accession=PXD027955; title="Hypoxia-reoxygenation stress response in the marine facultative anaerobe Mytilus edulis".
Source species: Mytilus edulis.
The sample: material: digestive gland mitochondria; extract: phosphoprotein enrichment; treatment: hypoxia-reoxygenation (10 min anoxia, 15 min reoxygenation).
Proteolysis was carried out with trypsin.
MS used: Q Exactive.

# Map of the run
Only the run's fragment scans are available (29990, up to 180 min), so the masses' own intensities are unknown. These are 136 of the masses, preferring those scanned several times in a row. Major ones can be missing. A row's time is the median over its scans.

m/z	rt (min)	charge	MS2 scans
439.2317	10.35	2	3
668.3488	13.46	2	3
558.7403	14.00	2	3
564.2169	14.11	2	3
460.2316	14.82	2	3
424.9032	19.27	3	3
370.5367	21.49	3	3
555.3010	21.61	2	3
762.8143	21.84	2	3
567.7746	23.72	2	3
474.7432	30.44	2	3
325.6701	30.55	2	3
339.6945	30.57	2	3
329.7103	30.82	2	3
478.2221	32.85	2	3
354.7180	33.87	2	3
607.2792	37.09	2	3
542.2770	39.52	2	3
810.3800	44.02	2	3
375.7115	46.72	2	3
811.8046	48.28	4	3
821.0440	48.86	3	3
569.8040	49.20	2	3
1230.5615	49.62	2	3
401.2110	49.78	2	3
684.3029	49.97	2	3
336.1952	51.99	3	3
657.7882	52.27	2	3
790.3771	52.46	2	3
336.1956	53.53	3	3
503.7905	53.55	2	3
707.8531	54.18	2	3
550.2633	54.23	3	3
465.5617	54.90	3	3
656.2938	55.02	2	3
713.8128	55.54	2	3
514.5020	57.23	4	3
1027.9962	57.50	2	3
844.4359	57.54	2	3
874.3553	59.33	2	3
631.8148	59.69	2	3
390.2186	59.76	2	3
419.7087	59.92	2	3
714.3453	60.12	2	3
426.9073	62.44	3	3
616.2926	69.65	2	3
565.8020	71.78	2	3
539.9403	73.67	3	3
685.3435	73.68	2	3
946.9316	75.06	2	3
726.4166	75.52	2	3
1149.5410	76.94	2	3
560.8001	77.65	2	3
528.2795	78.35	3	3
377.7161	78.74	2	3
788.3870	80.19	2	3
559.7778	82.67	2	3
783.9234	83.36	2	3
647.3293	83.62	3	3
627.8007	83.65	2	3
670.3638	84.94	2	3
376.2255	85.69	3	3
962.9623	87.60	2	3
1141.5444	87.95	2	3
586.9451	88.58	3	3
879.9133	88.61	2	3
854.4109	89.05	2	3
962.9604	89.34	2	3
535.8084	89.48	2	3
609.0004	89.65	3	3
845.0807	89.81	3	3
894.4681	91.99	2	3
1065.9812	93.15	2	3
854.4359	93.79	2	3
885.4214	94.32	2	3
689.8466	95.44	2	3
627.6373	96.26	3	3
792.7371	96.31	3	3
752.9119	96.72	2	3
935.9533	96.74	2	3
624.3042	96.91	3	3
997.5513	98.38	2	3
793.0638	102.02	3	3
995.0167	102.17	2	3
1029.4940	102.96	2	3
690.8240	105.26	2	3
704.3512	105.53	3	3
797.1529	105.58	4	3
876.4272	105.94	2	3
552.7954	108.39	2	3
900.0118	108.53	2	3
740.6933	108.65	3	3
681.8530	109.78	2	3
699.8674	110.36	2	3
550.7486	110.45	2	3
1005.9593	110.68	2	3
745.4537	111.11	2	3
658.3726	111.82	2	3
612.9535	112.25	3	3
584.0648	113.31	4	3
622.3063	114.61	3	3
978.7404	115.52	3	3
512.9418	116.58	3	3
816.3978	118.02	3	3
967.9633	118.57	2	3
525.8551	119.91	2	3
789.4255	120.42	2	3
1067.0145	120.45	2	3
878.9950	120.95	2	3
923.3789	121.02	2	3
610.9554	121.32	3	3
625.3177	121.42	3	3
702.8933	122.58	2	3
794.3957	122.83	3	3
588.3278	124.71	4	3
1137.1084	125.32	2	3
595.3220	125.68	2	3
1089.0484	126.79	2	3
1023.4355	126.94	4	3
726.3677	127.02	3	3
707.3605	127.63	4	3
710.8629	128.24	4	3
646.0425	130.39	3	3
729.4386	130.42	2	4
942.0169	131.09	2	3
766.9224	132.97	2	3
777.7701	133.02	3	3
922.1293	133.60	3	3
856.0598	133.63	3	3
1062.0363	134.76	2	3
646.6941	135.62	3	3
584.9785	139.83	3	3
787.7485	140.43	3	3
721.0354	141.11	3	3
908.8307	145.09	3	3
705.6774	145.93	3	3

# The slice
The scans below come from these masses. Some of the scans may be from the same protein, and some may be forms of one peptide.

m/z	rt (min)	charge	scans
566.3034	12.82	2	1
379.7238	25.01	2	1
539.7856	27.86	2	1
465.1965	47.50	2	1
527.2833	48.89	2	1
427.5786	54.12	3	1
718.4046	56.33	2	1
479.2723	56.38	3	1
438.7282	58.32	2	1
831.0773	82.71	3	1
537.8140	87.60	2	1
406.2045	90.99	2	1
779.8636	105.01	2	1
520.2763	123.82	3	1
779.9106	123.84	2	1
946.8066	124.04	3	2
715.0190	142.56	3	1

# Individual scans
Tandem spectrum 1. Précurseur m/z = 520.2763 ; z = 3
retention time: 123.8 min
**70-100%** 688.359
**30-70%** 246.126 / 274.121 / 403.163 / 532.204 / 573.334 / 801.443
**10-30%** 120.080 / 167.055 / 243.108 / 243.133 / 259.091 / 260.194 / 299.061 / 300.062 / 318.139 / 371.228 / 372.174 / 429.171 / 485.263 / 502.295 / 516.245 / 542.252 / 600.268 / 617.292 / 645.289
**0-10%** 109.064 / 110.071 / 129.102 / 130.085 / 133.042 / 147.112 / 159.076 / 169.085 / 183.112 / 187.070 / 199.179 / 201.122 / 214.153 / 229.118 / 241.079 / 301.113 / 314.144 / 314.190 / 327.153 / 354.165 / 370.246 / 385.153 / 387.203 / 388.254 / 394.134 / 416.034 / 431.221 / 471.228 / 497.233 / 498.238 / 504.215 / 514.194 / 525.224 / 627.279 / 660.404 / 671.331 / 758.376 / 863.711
Possible identities: {"C[Carbamidomethyl]LEELLLDANQLK": 0.99}
Protein: SCRIB (MEDL_7236, A0A8S3QBG6)
Matched peaks: 147.112 [y1] | 260.194 [y2] | 388.254 [y3] | 502.295 [y4] | 573.334 [y5] | 688.359 [y6] | 801.443 [y7] | 274.121 [b2] | 403.163 [b3] | 532.204 [b4] | 645.289 [b5] | 758.376 [b6] | 129.102 [y1-H2O] | 130.085 [y1-NH3] | 370.246 [y3-H2O] | 371.228 [y3-NH3] | 671.331 [y6-NH3] | 385.153 [b3-H2O] | 514.194 [b4-H2O] | 627.279 [b5-H2O] | 133.042 [a1] | 246.126 [a2] | 617.292 [a5] | 159.076 [int. DA-CO] | 187.070 [int. DA] | 201.122 [int. LD-CO] | 229.118 [int. LD] | 241.079 [int. EE-H2O] | 243.108 [int. NQ] | 243.133 [int. LE] | 259.091 [int. EE] | 301.113 [int. DAN] | 314.144 [int. ANQ] | 354.165 [int. LEE-H2O] | 372.174 [int. LEE] | 429.171 [int. DANQ]

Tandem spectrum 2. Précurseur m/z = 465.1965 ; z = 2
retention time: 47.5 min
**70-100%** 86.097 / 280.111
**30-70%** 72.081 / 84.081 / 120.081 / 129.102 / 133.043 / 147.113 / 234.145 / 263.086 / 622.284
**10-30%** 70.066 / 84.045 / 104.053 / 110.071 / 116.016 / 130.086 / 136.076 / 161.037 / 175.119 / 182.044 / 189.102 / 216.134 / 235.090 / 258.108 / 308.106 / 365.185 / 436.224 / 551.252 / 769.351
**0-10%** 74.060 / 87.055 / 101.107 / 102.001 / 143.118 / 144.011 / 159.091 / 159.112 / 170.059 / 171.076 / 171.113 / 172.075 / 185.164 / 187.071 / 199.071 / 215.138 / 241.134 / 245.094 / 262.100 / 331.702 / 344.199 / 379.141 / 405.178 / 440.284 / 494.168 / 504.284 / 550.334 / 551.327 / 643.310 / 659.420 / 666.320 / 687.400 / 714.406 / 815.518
Possible identities: {"C[Carbamidomethyl]FADAMSK": 0.99}
Protein: NDUFA10 (MEDL_625, A0A8S3PP27)
Matched peaks: 147.113 [y1] | 234.145 [y2] | 365.185 [y3] | 436.224 [y4] | 551.252 [y5] | 622.284 [y6] | 769.351 [y7] | 308.106 [b2] | 379.141 [b3] | 494.168 [b4] | 129.102 [y1-H2O] | 130.086 [y1-NH3] | 216.134 [y2-H2O] | 133.043 [a1] | 280.111 [a2] | 187.071 [int. AD] | 258.108 [int. ADA] | 405.178 [int. FADA] | 84.081 [imm K-NH3] | 101.107 [imm K] | 104.053 [imm M] | 120.081 [imm F]

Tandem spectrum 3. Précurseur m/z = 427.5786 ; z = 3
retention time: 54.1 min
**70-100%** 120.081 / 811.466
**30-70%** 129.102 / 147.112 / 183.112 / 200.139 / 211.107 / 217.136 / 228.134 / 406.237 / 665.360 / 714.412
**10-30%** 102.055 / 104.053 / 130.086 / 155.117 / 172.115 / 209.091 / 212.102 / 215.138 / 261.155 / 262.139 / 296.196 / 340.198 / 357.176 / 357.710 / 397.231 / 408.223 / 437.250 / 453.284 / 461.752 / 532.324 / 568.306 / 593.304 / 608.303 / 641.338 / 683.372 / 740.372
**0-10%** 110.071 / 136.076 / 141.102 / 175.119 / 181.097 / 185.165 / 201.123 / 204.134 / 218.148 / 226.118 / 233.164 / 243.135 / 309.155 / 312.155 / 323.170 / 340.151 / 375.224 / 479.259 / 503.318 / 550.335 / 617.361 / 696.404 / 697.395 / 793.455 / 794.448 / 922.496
Possible identities: {"LNLEPPNKIDK": 0.99}
Protein: NDUFA10 (MEDL_625, A0A8S3PP27)
Matched peaks: 147.112 [y1] | 262.139 [y2] | 375.224 [y3] | 503.318 [y4] | 617.361 [y5] | 714.412 [y6] | 357.710 [y6^2] | 811.466 [y7] | 406.237 [y7^2] | 228.134 [b2] | 129.102 [y1-H2O] | 130.086 [y1-NH3] | 696.404 [y6-H2O] | 793.455 [y7-H2O] | 397.231 [y7-H2O^2] | 922.496 [y8-H2O] | 461.752 [y8-H2O^2] | 211.107 [b2-NH3] | 200.139 [a2] | 212.102 [int. PN] | 215.138 [int. LE-CO] | 243.135 [int. LE] | 309.155 [int. PPN] | 340.198 [int. PNK] | 357.176 [int. NLE] | 437.250 [int. PPNK] | 453.284 [int. PNKI] | 550.335 [int. PPNKI] | 568.306 [int. PNKID] | 665.360 [int. PPNKID] | 102.055 [imm E]

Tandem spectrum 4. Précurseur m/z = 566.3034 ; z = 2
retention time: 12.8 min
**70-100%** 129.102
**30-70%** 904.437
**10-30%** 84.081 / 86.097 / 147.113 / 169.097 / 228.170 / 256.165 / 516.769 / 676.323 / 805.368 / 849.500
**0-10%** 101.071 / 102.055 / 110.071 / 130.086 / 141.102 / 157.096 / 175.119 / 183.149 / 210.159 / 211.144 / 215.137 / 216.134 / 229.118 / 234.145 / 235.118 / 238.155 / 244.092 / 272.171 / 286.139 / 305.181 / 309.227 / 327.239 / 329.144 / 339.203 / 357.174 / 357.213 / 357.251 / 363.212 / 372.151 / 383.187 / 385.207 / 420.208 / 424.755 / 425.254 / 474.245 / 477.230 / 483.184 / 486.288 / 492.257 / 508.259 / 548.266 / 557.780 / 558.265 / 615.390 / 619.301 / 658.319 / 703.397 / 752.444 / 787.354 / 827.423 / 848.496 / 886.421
Possible identities: {"KQTPTVDGASK": 0.45, "other": 0.55}
Protein: KRAB (MEDL_8290, A0A8S3QE11), if the peptide is right
Matched peaks: 147.113 [y1] | 234.145 [y2] | 305.181 [y3] | 477.230 [y5] | 827.423 [b8] | 129.102 [y1-H2O] | 130.086 [y1-NH3] | 216.134 [y2-H2O] | 84.081 [imm K-NH3] | 101.071 [imm Q]

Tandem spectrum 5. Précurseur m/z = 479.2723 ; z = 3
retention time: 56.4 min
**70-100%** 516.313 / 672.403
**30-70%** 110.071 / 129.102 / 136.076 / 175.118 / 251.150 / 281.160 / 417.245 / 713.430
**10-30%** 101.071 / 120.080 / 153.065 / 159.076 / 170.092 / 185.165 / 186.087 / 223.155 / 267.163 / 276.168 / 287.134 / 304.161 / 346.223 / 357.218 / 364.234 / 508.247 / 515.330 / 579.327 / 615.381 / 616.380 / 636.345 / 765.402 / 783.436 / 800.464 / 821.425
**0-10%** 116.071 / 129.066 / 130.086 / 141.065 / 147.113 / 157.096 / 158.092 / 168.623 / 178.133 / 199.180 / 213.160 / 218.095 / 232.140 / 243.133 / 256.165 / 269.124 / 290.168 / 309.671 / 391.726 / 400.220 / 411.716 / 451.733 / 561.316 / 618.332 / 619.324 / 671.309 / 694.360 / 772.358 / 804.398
Possible identities: {"HLLNTGQGVVIER": 0.99}
Protein: NDUFA10 (MEDL_625, A0A8S3PP27)
Matched peaks: 175.118 [y1] | 304.161 [y2] | 417.245 [y3] | 516.313 [y4] | 615.381 [y5] | 672.403 [y6] | 800.464 [y7] | 251.150 [b2] | 364.234 [b3] | 579.327 [b5] | 290.168 [b5^2] | 636.345 [b6] | 821.425 [b8] | 158.092 [y1-NH3] | 287.134 [y2-NH3] | 400.220 [y3-NH3] | 783.436 [y7-NH3] | 391.726 [y7-H2O^2] | 346.223 [b3-H2O] | 561.316 [b5-H2O] | 281.160 [b5-H2O^2] | 618.332 [b6-H2O] | 619.324 [b6-NH3] | 309.671 [b6-H2O^2] | 804.398 [b8-NH3] | 223.155 [a2] | 129.102 [int. GV-CO] | 141.065 [int. TG-H2O] | 157.096 [int. GV] | 159.076 [int. TG] | 185.165 [int. VI-CO] | 186.087 [int. GQ] | 213.160 [int. VI] | 243.133 [int. IE] | 256.165 [int. GVV] | 101.071 [imm Q] | 110.071 [imm H]

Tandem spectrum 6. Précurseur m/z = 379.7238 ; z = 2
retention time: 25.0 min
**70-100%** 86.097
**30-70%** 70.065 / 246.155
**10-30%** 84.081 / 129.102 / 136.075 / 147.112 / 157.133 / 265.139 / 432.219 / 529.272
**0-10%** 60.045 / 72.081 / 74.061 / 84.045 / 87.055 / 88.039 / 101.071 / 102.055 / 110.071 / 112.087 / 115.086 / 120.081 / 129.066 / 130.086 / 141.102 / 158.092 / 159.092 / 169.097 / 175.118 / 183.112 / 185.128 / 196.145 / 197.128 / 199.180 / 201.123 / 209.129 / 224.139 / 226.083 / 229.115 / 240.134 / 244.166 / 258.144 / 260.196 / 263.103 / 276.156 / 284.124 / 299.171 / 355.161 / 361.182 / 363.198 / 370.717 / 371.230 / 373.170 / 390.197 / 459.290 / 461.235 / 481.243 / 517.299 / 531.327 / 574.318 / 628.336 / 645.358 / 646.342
Possible identities: {"LALANEK": 0.95}
Protein: ARMC4 (MEDL_50795, A0A8S3U6V1)
Matched peaks: 147.112 [y1] | 276.156 [y2] | 390.197 [y3] | 461.235 [y4] | 574.318 [y5] | 645.358 [y6] | 185.128 [b2] | 129.102 [y1-H2O] | 130.086 [y1-NH3] | 258.144 [y2-H2O] | 373.170 [y3-NH3] | 157.133 [a2] | 370.717 [prec-H2O^2] | 299.171 [int. LAN] | 84.045 [imm E-H2O] | 84.081 [imm K-NH3] | 86.097 [imm L/I] | 87.055 [imm N] | 102.055 [imm E]

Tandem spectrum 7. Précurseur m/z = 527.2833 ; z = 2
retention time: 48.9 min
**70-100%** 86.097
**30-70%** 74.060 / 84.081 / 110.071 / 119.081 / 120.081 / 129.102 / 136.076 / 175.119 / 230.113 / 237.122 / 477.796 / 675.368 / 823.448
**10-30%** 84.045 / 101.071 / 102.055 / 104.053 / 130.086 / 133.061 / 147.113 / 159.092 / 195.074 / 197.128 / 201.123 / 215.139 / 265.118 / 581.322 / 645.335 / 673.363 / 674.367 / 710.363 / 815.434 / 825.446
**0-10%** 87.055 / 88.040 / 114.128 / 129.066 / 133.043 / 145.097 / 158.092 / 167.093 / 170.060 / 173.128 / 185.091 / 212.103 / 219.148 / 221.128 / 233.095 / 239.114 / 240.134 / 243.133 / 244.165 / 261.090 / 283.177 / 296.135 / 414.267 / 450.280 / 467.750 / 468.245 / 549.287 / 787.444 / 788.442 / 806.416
Possible identities: {"TQLEMFKR isolated at M+1": 0.98}
Protein: NDUFA10 (MEDL_625, A0A8S3PP27)
Matched peaks: 175.119 [y1] | 450.280 [y3] | 581.322 [y4] | 710.363 [y5] | 823.448 [y6] | 230.113 [b2] | 158.092 [y1-NH3] | 806.416 [y6-NH3] | 212.103 [b2-H2O] | 74.060 [a1] | 84.045 [imm E-H2O] | 84.081 [imm K-NH3] | 86.097 [imm L/I] | 101.071 [imm Q] | 102.055 [imm E] | 104.053 [imm M] | 120.081 [imm F]

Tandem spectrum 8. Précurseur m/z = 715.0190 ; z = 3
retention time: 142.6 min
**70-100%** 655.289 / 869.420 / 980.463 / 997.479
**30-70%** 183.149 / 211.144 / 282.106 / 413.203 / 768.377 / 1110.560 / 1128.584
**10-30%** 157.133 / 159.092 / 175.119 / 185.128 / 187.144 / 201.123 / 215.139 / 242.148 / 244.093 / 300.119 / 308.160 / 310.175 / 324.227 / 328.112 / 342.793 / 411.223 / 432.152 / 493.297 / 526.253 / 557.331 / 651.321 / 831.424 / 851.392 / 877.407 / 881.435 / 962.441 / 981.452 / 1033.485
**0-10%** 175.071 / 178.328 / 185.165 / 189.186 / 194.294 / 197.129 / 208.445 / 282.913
Possible identities: {"DSPLLTDQYLQTIEDTYK": 0.99}
Protein: NDUFA10 (MEDL_625, A0A8S3PP27)
Matched peaks: 310.175 [y2] | 411.223 [y3] | 526.253 [y4] | 655.289 [y5] | 768.377 [y6] | 869.420 [y7] | 997.479 [y8] | 1110.560 [y9] | 300.119 [b3] | 413.203 [b4] | 1033.485 [b9] | 980.463 [y8-NH3] | 282.106 [b3-H2O] | 175.071 [a2] | 183.149 [int. PL-CO] | 187.144 [int. LT-CO] | 197.129 [int. LT-H2O] | 211.144 [int. PL] | 215.139 [int. LT] | 242.148 [int. LQ] | 244.093 [int. DQ] | 324.227 [int. PLL]

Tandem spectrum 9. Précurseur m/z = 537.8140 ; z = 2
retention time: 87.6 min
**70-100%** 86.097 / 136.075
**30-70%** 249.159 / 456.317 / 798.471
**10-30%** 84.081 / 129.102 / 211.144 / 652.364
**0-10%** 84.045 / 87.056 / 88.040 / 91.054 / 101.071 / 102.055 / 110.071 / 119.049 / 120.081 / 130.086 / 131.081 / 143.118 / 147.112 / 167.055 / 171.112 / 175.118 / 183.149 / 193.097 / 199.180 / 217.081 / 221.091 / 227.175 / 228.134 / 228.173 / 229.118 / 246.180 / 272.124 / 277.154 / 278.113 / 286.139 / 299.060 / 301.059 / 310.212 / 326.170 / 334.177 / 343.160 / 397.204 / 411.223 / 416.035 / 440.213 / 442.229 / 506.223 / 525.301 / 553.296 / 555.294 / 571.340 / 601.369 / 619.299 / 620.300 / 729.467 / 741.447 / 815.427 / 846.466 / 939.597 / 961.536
Possible identities: {"LYGGLDPLVK": 0.99}
Protein: ARMC4 (MEDL_50795, A0A8S3U6V1)
Matched peaks: 147.112 [y1] | 246.180 [y2] | 456.317 [y4] | 571.340 [y5] | 741.447 [y7] | 798.471 [y8] | 961.536 [y9] | 277.154 [b2] | 334.177 [b3] | 619.299 [b6] | 129.102 [y1-H2O] | 130.086 [y1-NH3] | 249.159 [a2] | 143.118 [int. GL-CO] | 171.112 [int. GL] | 183.149 [int. PL-CO] | 193.097 [int. YG-CO] | 211.144 [int. PL] | 221.091 [int. YG] | 228.134 [int. GGL] | 229.118 [int. LD] | 278.113 [int. YGG] | 286.139 [int. GLD] | 310.212 [int. PLV] | 326.170 [int. LDP] | 343.160 [int. GGLD] | 84.081 [imm K-NH3] | 86.097 [imm L/I] | 88.040 [imm D] | 136.075 [imm Y]

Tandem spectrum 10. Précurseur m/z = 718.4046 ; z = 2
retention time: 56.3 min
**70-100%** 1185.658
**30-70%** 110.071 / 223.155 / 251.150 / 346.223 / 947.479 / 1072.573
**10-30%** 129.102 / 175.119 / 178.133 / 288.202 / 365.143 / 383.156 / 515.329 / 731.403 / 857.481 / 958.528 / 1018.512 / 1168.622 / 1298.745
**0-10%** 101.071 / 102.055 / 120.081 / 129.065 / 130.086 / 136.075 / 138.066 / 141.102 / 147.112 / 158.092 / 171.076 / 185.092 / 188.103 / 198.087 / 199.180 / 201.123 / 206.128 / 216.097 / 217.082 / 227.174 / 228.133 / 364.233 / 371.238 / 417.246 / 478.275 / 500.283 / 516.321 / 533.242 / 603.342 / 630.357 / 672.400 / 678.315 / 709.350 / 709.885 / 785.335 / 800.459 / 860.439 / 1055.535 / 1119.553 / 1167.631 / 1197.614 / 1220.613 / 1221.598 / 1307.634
The same neutral mass as scan 5, in a different charge state and at about the same time. Recurring here: that scan's b2, b3, y1, y3, y6 and y7.
Possible identities: {"HLLNTGQGVVIER": 0.98}
Protein: NDUFA10 (MEDL_625, A0A8S3PP27)
Matched peaks: 175.119 [y1] | 417.246 [y3] | 672.400 [y6] | 800.459 [y7] | 857.481 [y8] | 958.528 [y9] | 1072.573 [y10] | 1185.658 [y11] | 1298.745 [y12] | 251.150 [b2] | 364.233 [b3] | 478.275 [b4] | 158.092 [y1-NH3] | 1055.535 [y10-NH3] | 1168.622 [y11-NH3] | 346.223 [b3-H2O] | 223.155 [a2] | 709.885 [prec-NH3^2] | 188.103 [int. NT-CO] | 198.087 [int. NT-H2O] | 199.180 [int. LL-CO] | 216.097 [int. NT] | 227.174 [int. LL] | 228.133 [int. LN] | 101.071 [imm Q] | 102.055 [imm E] | 110.071 [imm H]

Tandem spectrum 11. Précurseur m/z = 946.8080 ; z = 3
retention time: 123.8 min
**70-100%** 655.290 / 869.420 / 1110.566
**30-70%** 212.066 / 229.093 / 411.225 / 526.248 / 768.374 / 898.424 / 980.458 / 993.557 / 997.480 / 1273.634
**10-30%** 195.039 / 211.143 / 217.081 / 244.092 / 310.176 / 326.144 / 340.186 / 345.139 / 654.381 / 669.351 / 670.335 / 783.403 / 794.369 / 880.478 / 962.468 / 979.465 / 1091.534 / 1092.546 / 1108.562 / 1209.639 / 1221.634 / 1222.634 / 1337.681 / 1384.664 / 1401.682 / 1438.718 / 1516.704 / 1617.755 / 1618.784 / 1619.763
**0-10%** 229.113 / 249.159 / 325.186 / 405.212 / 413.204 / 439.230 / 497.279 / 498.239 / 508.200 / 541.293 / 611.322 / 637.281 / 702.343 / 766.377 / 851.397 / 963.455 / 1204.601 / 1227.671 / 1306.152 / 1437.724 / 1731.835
Compared with scan 8, the neutral mass is about 695.37 Da heavier. Recurring here: scan 8's y2, y3, y4, y5, y6, y7, y8 and y9. Moved by the same mass: that scan's b4 to 1108.562 (b10 here).
Possible identities: {"NNPIEKDSPLLTDQYLQTIEDTYK": 0.99}
Protein: NDUFA10 (MEDL_625, A0A8S3PP27)
Matched peaks: 310.176 [y2] | 411.225 [y3] | 526.248 [y4] | 655.290 [y5] | 768.374 [y6] | 869.420 [y7] | 997.480 [y8] | 1110.566 [y9] | 1273.634 [y10] | 1401.682 [y11] | 1516.704 [y12] | 1617.755 [y13] | 229.093 [b2] | 326.144 [b3] | 439.230 [b4] | 898.424 [b8] | 498.239 [b9^2] | 1108.562 [b10] | 1221.634 [b11] | 611.322 [b11^2] | 1437.724 [b13] | 783.403 [b14^2] | 1092.546 [b19^2] | 637.281 [y5-H2O] | 979.465 [y8-H2O] | 980.458 [y8-NH3] | 1384.664 [y11-NH3] | 962.468 [y16-NH3^2] | 212.066 [b2-NH3] | 794.369 [b7-NH3] | 1091.534 [b10-NH3] | 1204.601 [b11-NH3] | 211.143 [int. PI] | 217.081 [int. TD] | 244.092 [int. DQ] | 325.186 [int. NPI] | 340.186 [int. PIE] | 345.139 [int. TDQ] | 405.212 [int. QYL] | 413.204 [int. DSPL] | 508.200 [int. TDQY] | 670.335 [int. PIEKDS] | 1222.634 [b11 iso1]

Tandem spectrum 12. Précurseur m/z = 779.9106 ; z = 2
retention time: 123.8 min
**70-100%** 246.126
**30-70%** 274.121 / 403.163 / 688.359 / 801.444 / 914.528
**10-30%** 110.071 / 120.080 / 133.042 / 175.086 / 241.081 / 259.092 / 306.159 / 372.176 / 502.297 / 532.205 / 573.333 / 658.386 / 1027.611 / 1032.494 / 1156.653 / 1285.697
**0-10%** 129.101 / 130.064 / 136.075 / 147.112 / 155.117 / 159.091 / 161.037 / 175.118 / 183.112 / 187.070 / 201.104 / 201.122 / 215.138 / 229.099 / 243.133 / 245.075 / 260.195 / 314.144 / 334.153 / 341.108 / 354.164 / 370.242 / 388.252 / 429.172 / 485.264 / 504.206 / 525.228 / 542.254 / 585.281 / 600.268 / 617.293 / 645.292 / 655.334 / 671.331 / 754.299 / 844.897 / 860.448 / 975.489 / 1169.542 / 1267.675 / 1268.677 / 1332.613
Same neutral mass as scan 1, in a different charge state and at about the same time. Shared peaks include that scan's b5, y1, y2, y3, y4, y5, y6 and y7.
Possible identities: {"C[Carbamidomethyl]LEELLLDANQLK": 0.99}
Protein: SCRIB (MEDL_7236, A0A8S3QBG6)
Matched peaks: 147.112 [y1] | 260.195 [y2] | 388.252 [y3] | 502.297 [y4] | 573.333 [y5] | 688.359 [y6] | 801.444 [y7] | 914.528 [y8] | 1027.611 [y9] | 1156.653 [y10] | 1285.697 [y11] | 274.121 [b2] | 403.163 [b3] | 532.205 [b4] | 645.292 [b5] | 129.101 [y1-H2O] | 370.242 [y3-H2O] | 671.331 [y6-NH3] | 1267.675 [y11-H2O] | 1268.677 [y11-NH3] | 133.042 [a1] | 246.126 [a2] | 617.293 [a5] | 187.070 [int. DA] | 215.138 [int. LE-CO] | 241.081 [int. EE-H2O] | 243.133 [int. LE] | 259.092 [int. EE] | 314.144 [int. ANQ] | 354.164 [int. LEE-H2O] | 372.176 [int. LEE] | 429.172 [int. DANQ]

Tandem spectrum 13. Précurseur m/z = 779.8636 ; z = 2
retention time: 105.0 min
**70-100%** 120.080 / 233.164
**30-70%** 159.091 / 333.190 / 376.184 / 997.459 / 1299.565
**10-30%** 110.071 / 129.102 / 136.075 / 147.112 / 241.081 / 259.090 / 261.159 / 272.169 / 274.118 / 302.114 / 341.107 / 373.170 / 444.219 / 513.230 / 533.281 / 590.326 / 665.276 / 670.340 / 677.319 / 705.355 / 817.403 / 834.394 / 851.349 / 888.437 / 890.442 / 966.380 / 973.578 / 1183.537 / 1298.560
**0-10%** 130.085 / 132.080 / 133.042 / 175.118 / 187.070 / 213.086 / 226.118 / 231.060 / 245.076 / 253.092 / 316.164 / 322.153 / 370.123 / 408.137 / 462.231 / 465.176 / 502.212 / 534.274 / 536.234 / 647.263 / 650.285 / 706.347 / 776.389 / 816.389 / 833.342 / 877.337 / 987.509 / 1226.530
Possible identities: {"FLDWYEDKEWK": 0.99}
Protein: NDUFA10 (MEDL_625, A0A8S3PP27)
Matched peaks: 147.112 [y1] | 333.190 [y2] | 462.231 [y3] | 590.326 [y4] | 705.355 [y5] | 834.394 [y6] | 997.459 [y7] | 1183.537 [y8] | 1298.560 [y9] | 261.159 [b2] | 376.184 [b3] | 1226.530 [b9] | 129.102 [y1-H2O] | 130.085 [y1-NH3] | 316.164 [y2-NH3] | 444.219 [y3-H2O] | 816.389 [y6-H2O] | 233.164 [a2] | 245.076 [int. ED] | 274.118 [int. DW-CO] | 302.114 [int. DW] | 373.170 [int. EDK] | 408.137 [int. YED] | 465.176 [int. DWY] | 502.212 [int. EDKE] | 536.234 [int. YEDK] | 120.080 [imm F] | 136.075 [imm Y] | 159.091 [imm W] | 1299.565 [y9 iso1]

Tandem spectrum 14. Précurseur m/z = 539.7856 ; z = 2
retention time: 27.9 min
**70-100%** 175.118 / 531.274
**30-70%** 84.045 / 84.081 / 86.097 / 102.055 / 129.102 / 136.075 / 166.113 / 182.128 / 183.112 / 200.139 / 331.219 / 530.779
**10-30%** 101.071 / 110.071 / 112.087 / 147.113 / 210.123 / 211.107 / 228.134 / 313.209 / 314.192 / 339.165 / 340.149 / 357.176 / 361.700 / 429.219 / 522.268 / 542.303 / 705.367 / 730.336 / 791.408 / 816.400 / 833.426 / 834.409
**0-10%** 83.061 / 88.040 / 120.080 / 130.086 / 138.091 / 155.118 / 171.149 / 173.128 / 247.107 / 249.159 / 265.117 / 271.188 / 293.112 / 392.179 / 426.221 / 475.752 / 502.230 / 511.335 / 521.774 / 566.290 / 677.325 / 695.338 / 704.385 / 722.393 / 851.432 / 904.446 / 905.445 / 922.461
Possible identities: {"QVEYIDRR": 0.99}
Protein: SCRIB (MEDL_7236, A0A8S3QBG6)
Matched peaks: 175.118 [y1] | 331.219 [y2] | 722.393 [y5] | 361.700 [y5^2] | 851.432 [y6] | 426.221 [y6^2] | 475.752 [y7^2] | 228.134 [b2] | 357.176 [b3] | 904.446 [b7] | 313.209 [y2-H2O] | 314.192 [y2-NH3] | 429.219 [y3-NH3] | 542.303 [y4-NH3] | 704.385 [y5-H2O] | 705.367 [y5-NH3] | 833.426 [y6-H2O] | 834.409 [y6-NH3] | 210.123 [b2-H2O] | 211.107 [b2-NH3] | 339.165 [b3-H2O] | 340.149 [b3-NH3] | 502.230 [b4-H2O] | 730.336 [b6-H2O] | 101.071 [a1] | 200.139 [a2] | 530.779 [prec-H2O^2] | 531.274 [prec-NH3^2] | 265.117 [int. EY-CO] | 293.112 [int. EY] | 392.179 [int. VEY] | 84.045 [imm E-H2O] | 86.097 [imm L/I] | 88.040 [imm D] | 102.055 [imm E] | 112.087 [imm R-NH3] | 136.075 [imm Y]

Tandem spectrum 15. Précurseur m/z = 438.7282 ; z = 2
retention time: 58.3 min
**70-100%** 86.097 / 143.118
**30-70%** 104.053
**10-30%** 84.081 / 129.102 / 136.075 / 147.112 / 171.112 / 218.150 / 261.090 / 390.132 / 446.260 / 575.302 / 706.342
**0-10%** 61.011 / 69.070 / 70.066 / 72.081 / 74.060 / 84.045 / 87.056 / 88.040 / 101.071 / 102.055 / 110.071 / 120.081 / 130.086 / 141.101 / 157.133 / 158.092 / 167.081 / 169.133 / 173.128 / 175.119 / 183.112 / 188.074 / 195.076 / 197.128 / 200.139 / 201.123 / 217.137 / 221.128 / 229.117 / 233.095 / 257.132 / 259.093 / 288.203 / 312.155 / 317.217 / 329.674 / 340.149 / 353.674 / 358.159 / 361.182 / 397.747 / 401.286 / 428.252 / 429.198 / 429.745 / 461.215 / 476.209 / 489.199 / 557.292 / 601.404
Possible identities: {"GLMEEVAK": 0.99}
Protein: Large ribosomal subunit protein eL24 (MEDL_51854, A0A8S3U0X8)
Matched peaks: 147.112 [y1] | 218.150 [y2] | 317.217 [y3] | 446.260 [y4] | 575.302 [y5] | 706.342 [y6] | 353.674 [y6^2] | 171.112 [b2] | 129.102 [y1-H2O] | 130.086 [y1-NH3] | 200.139 [y2-H2O] | 201.123 [y2-NH3] | 428.252 [y4-H2O] | 557.292 [y5-H2O] | 143.118 [a2] | 229.117 [int. EV] | 233.095 [int. ME-CO] | 259.093 [int. EE] | 261.090 [int. ME] | 340.149 [int. EEV-H2O] | 358.159 [int. EEV] | 390.132 [int. MEE] | 429.198 [int. EEVA] | 489.199 [int. MEEV] | 72.081 [imm V] | 84.045 [imm E-H2O] | 84.081 [imm K-NH3] | 86.097 [imm L/I] | 102.055 [imm E] | 104.053 [imm M]

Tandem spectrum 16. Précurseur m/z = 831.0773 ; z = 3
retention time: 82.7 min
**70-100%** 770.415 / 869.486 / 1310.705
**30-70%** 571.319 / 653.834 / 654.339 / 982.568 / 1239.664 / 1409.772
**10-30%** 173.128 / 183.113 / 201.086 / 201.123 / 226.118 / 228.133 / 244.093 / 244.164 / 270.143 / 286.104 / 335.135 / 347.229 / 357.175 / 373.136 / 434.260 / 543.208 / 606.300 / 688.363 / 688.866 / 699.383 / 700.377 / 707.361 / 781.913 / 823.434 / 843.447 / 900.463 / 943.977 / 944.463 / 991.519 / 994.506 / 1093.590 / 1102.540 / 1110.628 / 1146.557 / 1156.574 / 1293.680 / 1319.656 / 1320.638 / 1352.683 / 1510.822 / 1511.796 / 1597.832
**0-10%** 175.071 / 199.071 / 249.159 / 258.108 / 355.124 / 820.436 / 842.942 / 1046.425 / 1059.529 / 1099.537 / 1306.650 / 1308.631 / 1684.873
Possible identities: {"LSSSETSDSSTVAEQLVAQHSSIK": 0.99}
Protein: COP9 signalosome complex subunit 6 (MEDL_37643, A0A8S3T1L2)
Matched peaks: 347.229 [y3] | 434.260 [y4] | 571.319 [y5] | 699.383 [y6] | 770.415 [y7] | 869.486 [y8] | 982.568 [y9] | 1110.628 [y10] | 1239.664 [y11] | 1310.705 [y12] | 1409.772 [y13] | 1510.822 [y14] | 1684.873 [y16] | 842.942 [y16^2] | 900.463 [y17^2] | 943.977 [y18^2] | 994.506 [y19^2] | 1102.540 [y21^2] | 201.123 [b2] | 1093.590 [y10-NH3] | 1293.680 [y12-NH3] | 183.113 [b2-H2O] | 270.143 [b3-H2O] | 357.175 [b4-H2O] | 173.128 [a2] | 175.071 [int. SS] | 201.086 [int. AE] | 258.108 [int. EQ] | 843.447 [y16^2 iso1]

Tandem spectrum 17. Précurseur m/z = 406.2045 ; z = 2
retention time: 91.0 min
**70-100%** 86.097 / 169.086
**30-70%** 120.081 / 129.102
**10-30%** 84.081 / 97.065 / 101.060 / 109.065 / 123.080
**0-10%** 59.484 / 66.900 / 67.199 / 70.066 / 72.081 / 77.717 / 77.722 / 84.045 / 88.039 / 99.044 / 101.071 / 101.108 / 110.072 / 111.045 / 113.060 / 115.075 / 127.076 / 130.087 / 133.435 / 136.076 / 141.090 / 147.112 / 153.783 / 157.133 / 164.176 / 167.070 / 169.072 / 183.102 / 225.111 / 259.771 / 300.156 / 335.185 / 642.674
Possible identities: unassigned

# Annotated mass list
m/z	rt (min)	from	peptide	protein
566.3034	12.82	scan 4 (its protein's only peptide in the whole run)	KQTPTVDGASK (only a guess)	KRAB (A0A8S3QE11), if the peptide is right (rests on one peptide)
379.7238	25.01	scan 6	LALANEK	ARMC4 (A0A8S3U6V1)
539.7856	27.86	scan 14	QVEYIDRR	SCRIB (A0A8S3QBG6)
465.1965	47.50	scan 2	C[Carbamidomethyl]FADAMSK	NDUFA10 (A0A8S3PP27)
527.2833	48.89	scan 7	TQLEMFKR isolated at M+1	NDUFA10 (A0A8S3PP27)
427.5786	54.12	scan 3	LNLEPPNKIDK	NDUFA10 (A0A8S3PP27)
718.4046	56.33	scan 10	HLLNTGQGVVIER	NDUFA10 (A0A8S3PP27)
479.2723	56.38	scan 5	HLLNTGQGVVIER	NDUFA10 (A0A8S3PP27)
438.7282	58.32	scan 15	GLMEEVAK	Large ribosomal subunit protein eL24 (A0A8S3U0X8)
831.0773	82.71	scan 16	LSSSETSDSSTVAEQLVAQHSSIK	COP9 signalosome complex subunit 6 (A0A8S3T1L2)
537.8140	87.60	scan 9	LYGGLDPLVK	ARMC4 (A0A8S3U6V1)
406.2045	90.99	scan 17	no label	-
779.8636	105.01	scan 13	FLDWYEDKEWK	NDUFA10 (A0A8S3PP27)
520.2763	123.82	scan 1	C[Carbamidomethyl]LEELLLDANQLK	SCRIB (A0A8S3QBG6)
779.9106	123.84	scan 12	C[Carbamidomethyl]LEELLLDANQLK	SCRIB (A0A8S3QBG6)
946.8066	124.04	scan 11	NNPIEKDSPLLTDQYLQTIEDTYK	NDUFA10 (A0A8S3PP27)
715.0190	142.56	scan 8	DSPLLTDQYLQTIEDTYK	NDUFA10 (A0A8S3PP27)

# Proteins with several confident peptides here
- Scans 1, 12 and 14: 2 peptides of SCRIB (MEDL_7236, A0A8S3QBG6). These scans cover residues 14-21 and 38-50 of its 230 residues.
- Scans 2, 3, 5, 7, 8, 10, 11 and 13: 7 peptides of NDUFA10 (MEDL_625, A0A8S3PP27). These scans cover residues 159-166, 177-189, 196-203, 249-272, 306-316 and 319-329 of its 336 residues.
- Scans 6 and 9: 2 peptides of ARMC4 (MEDL_50795, A0A8S3U6V1). These scans cover residues 170-179 and 441-447 of its 451 residues.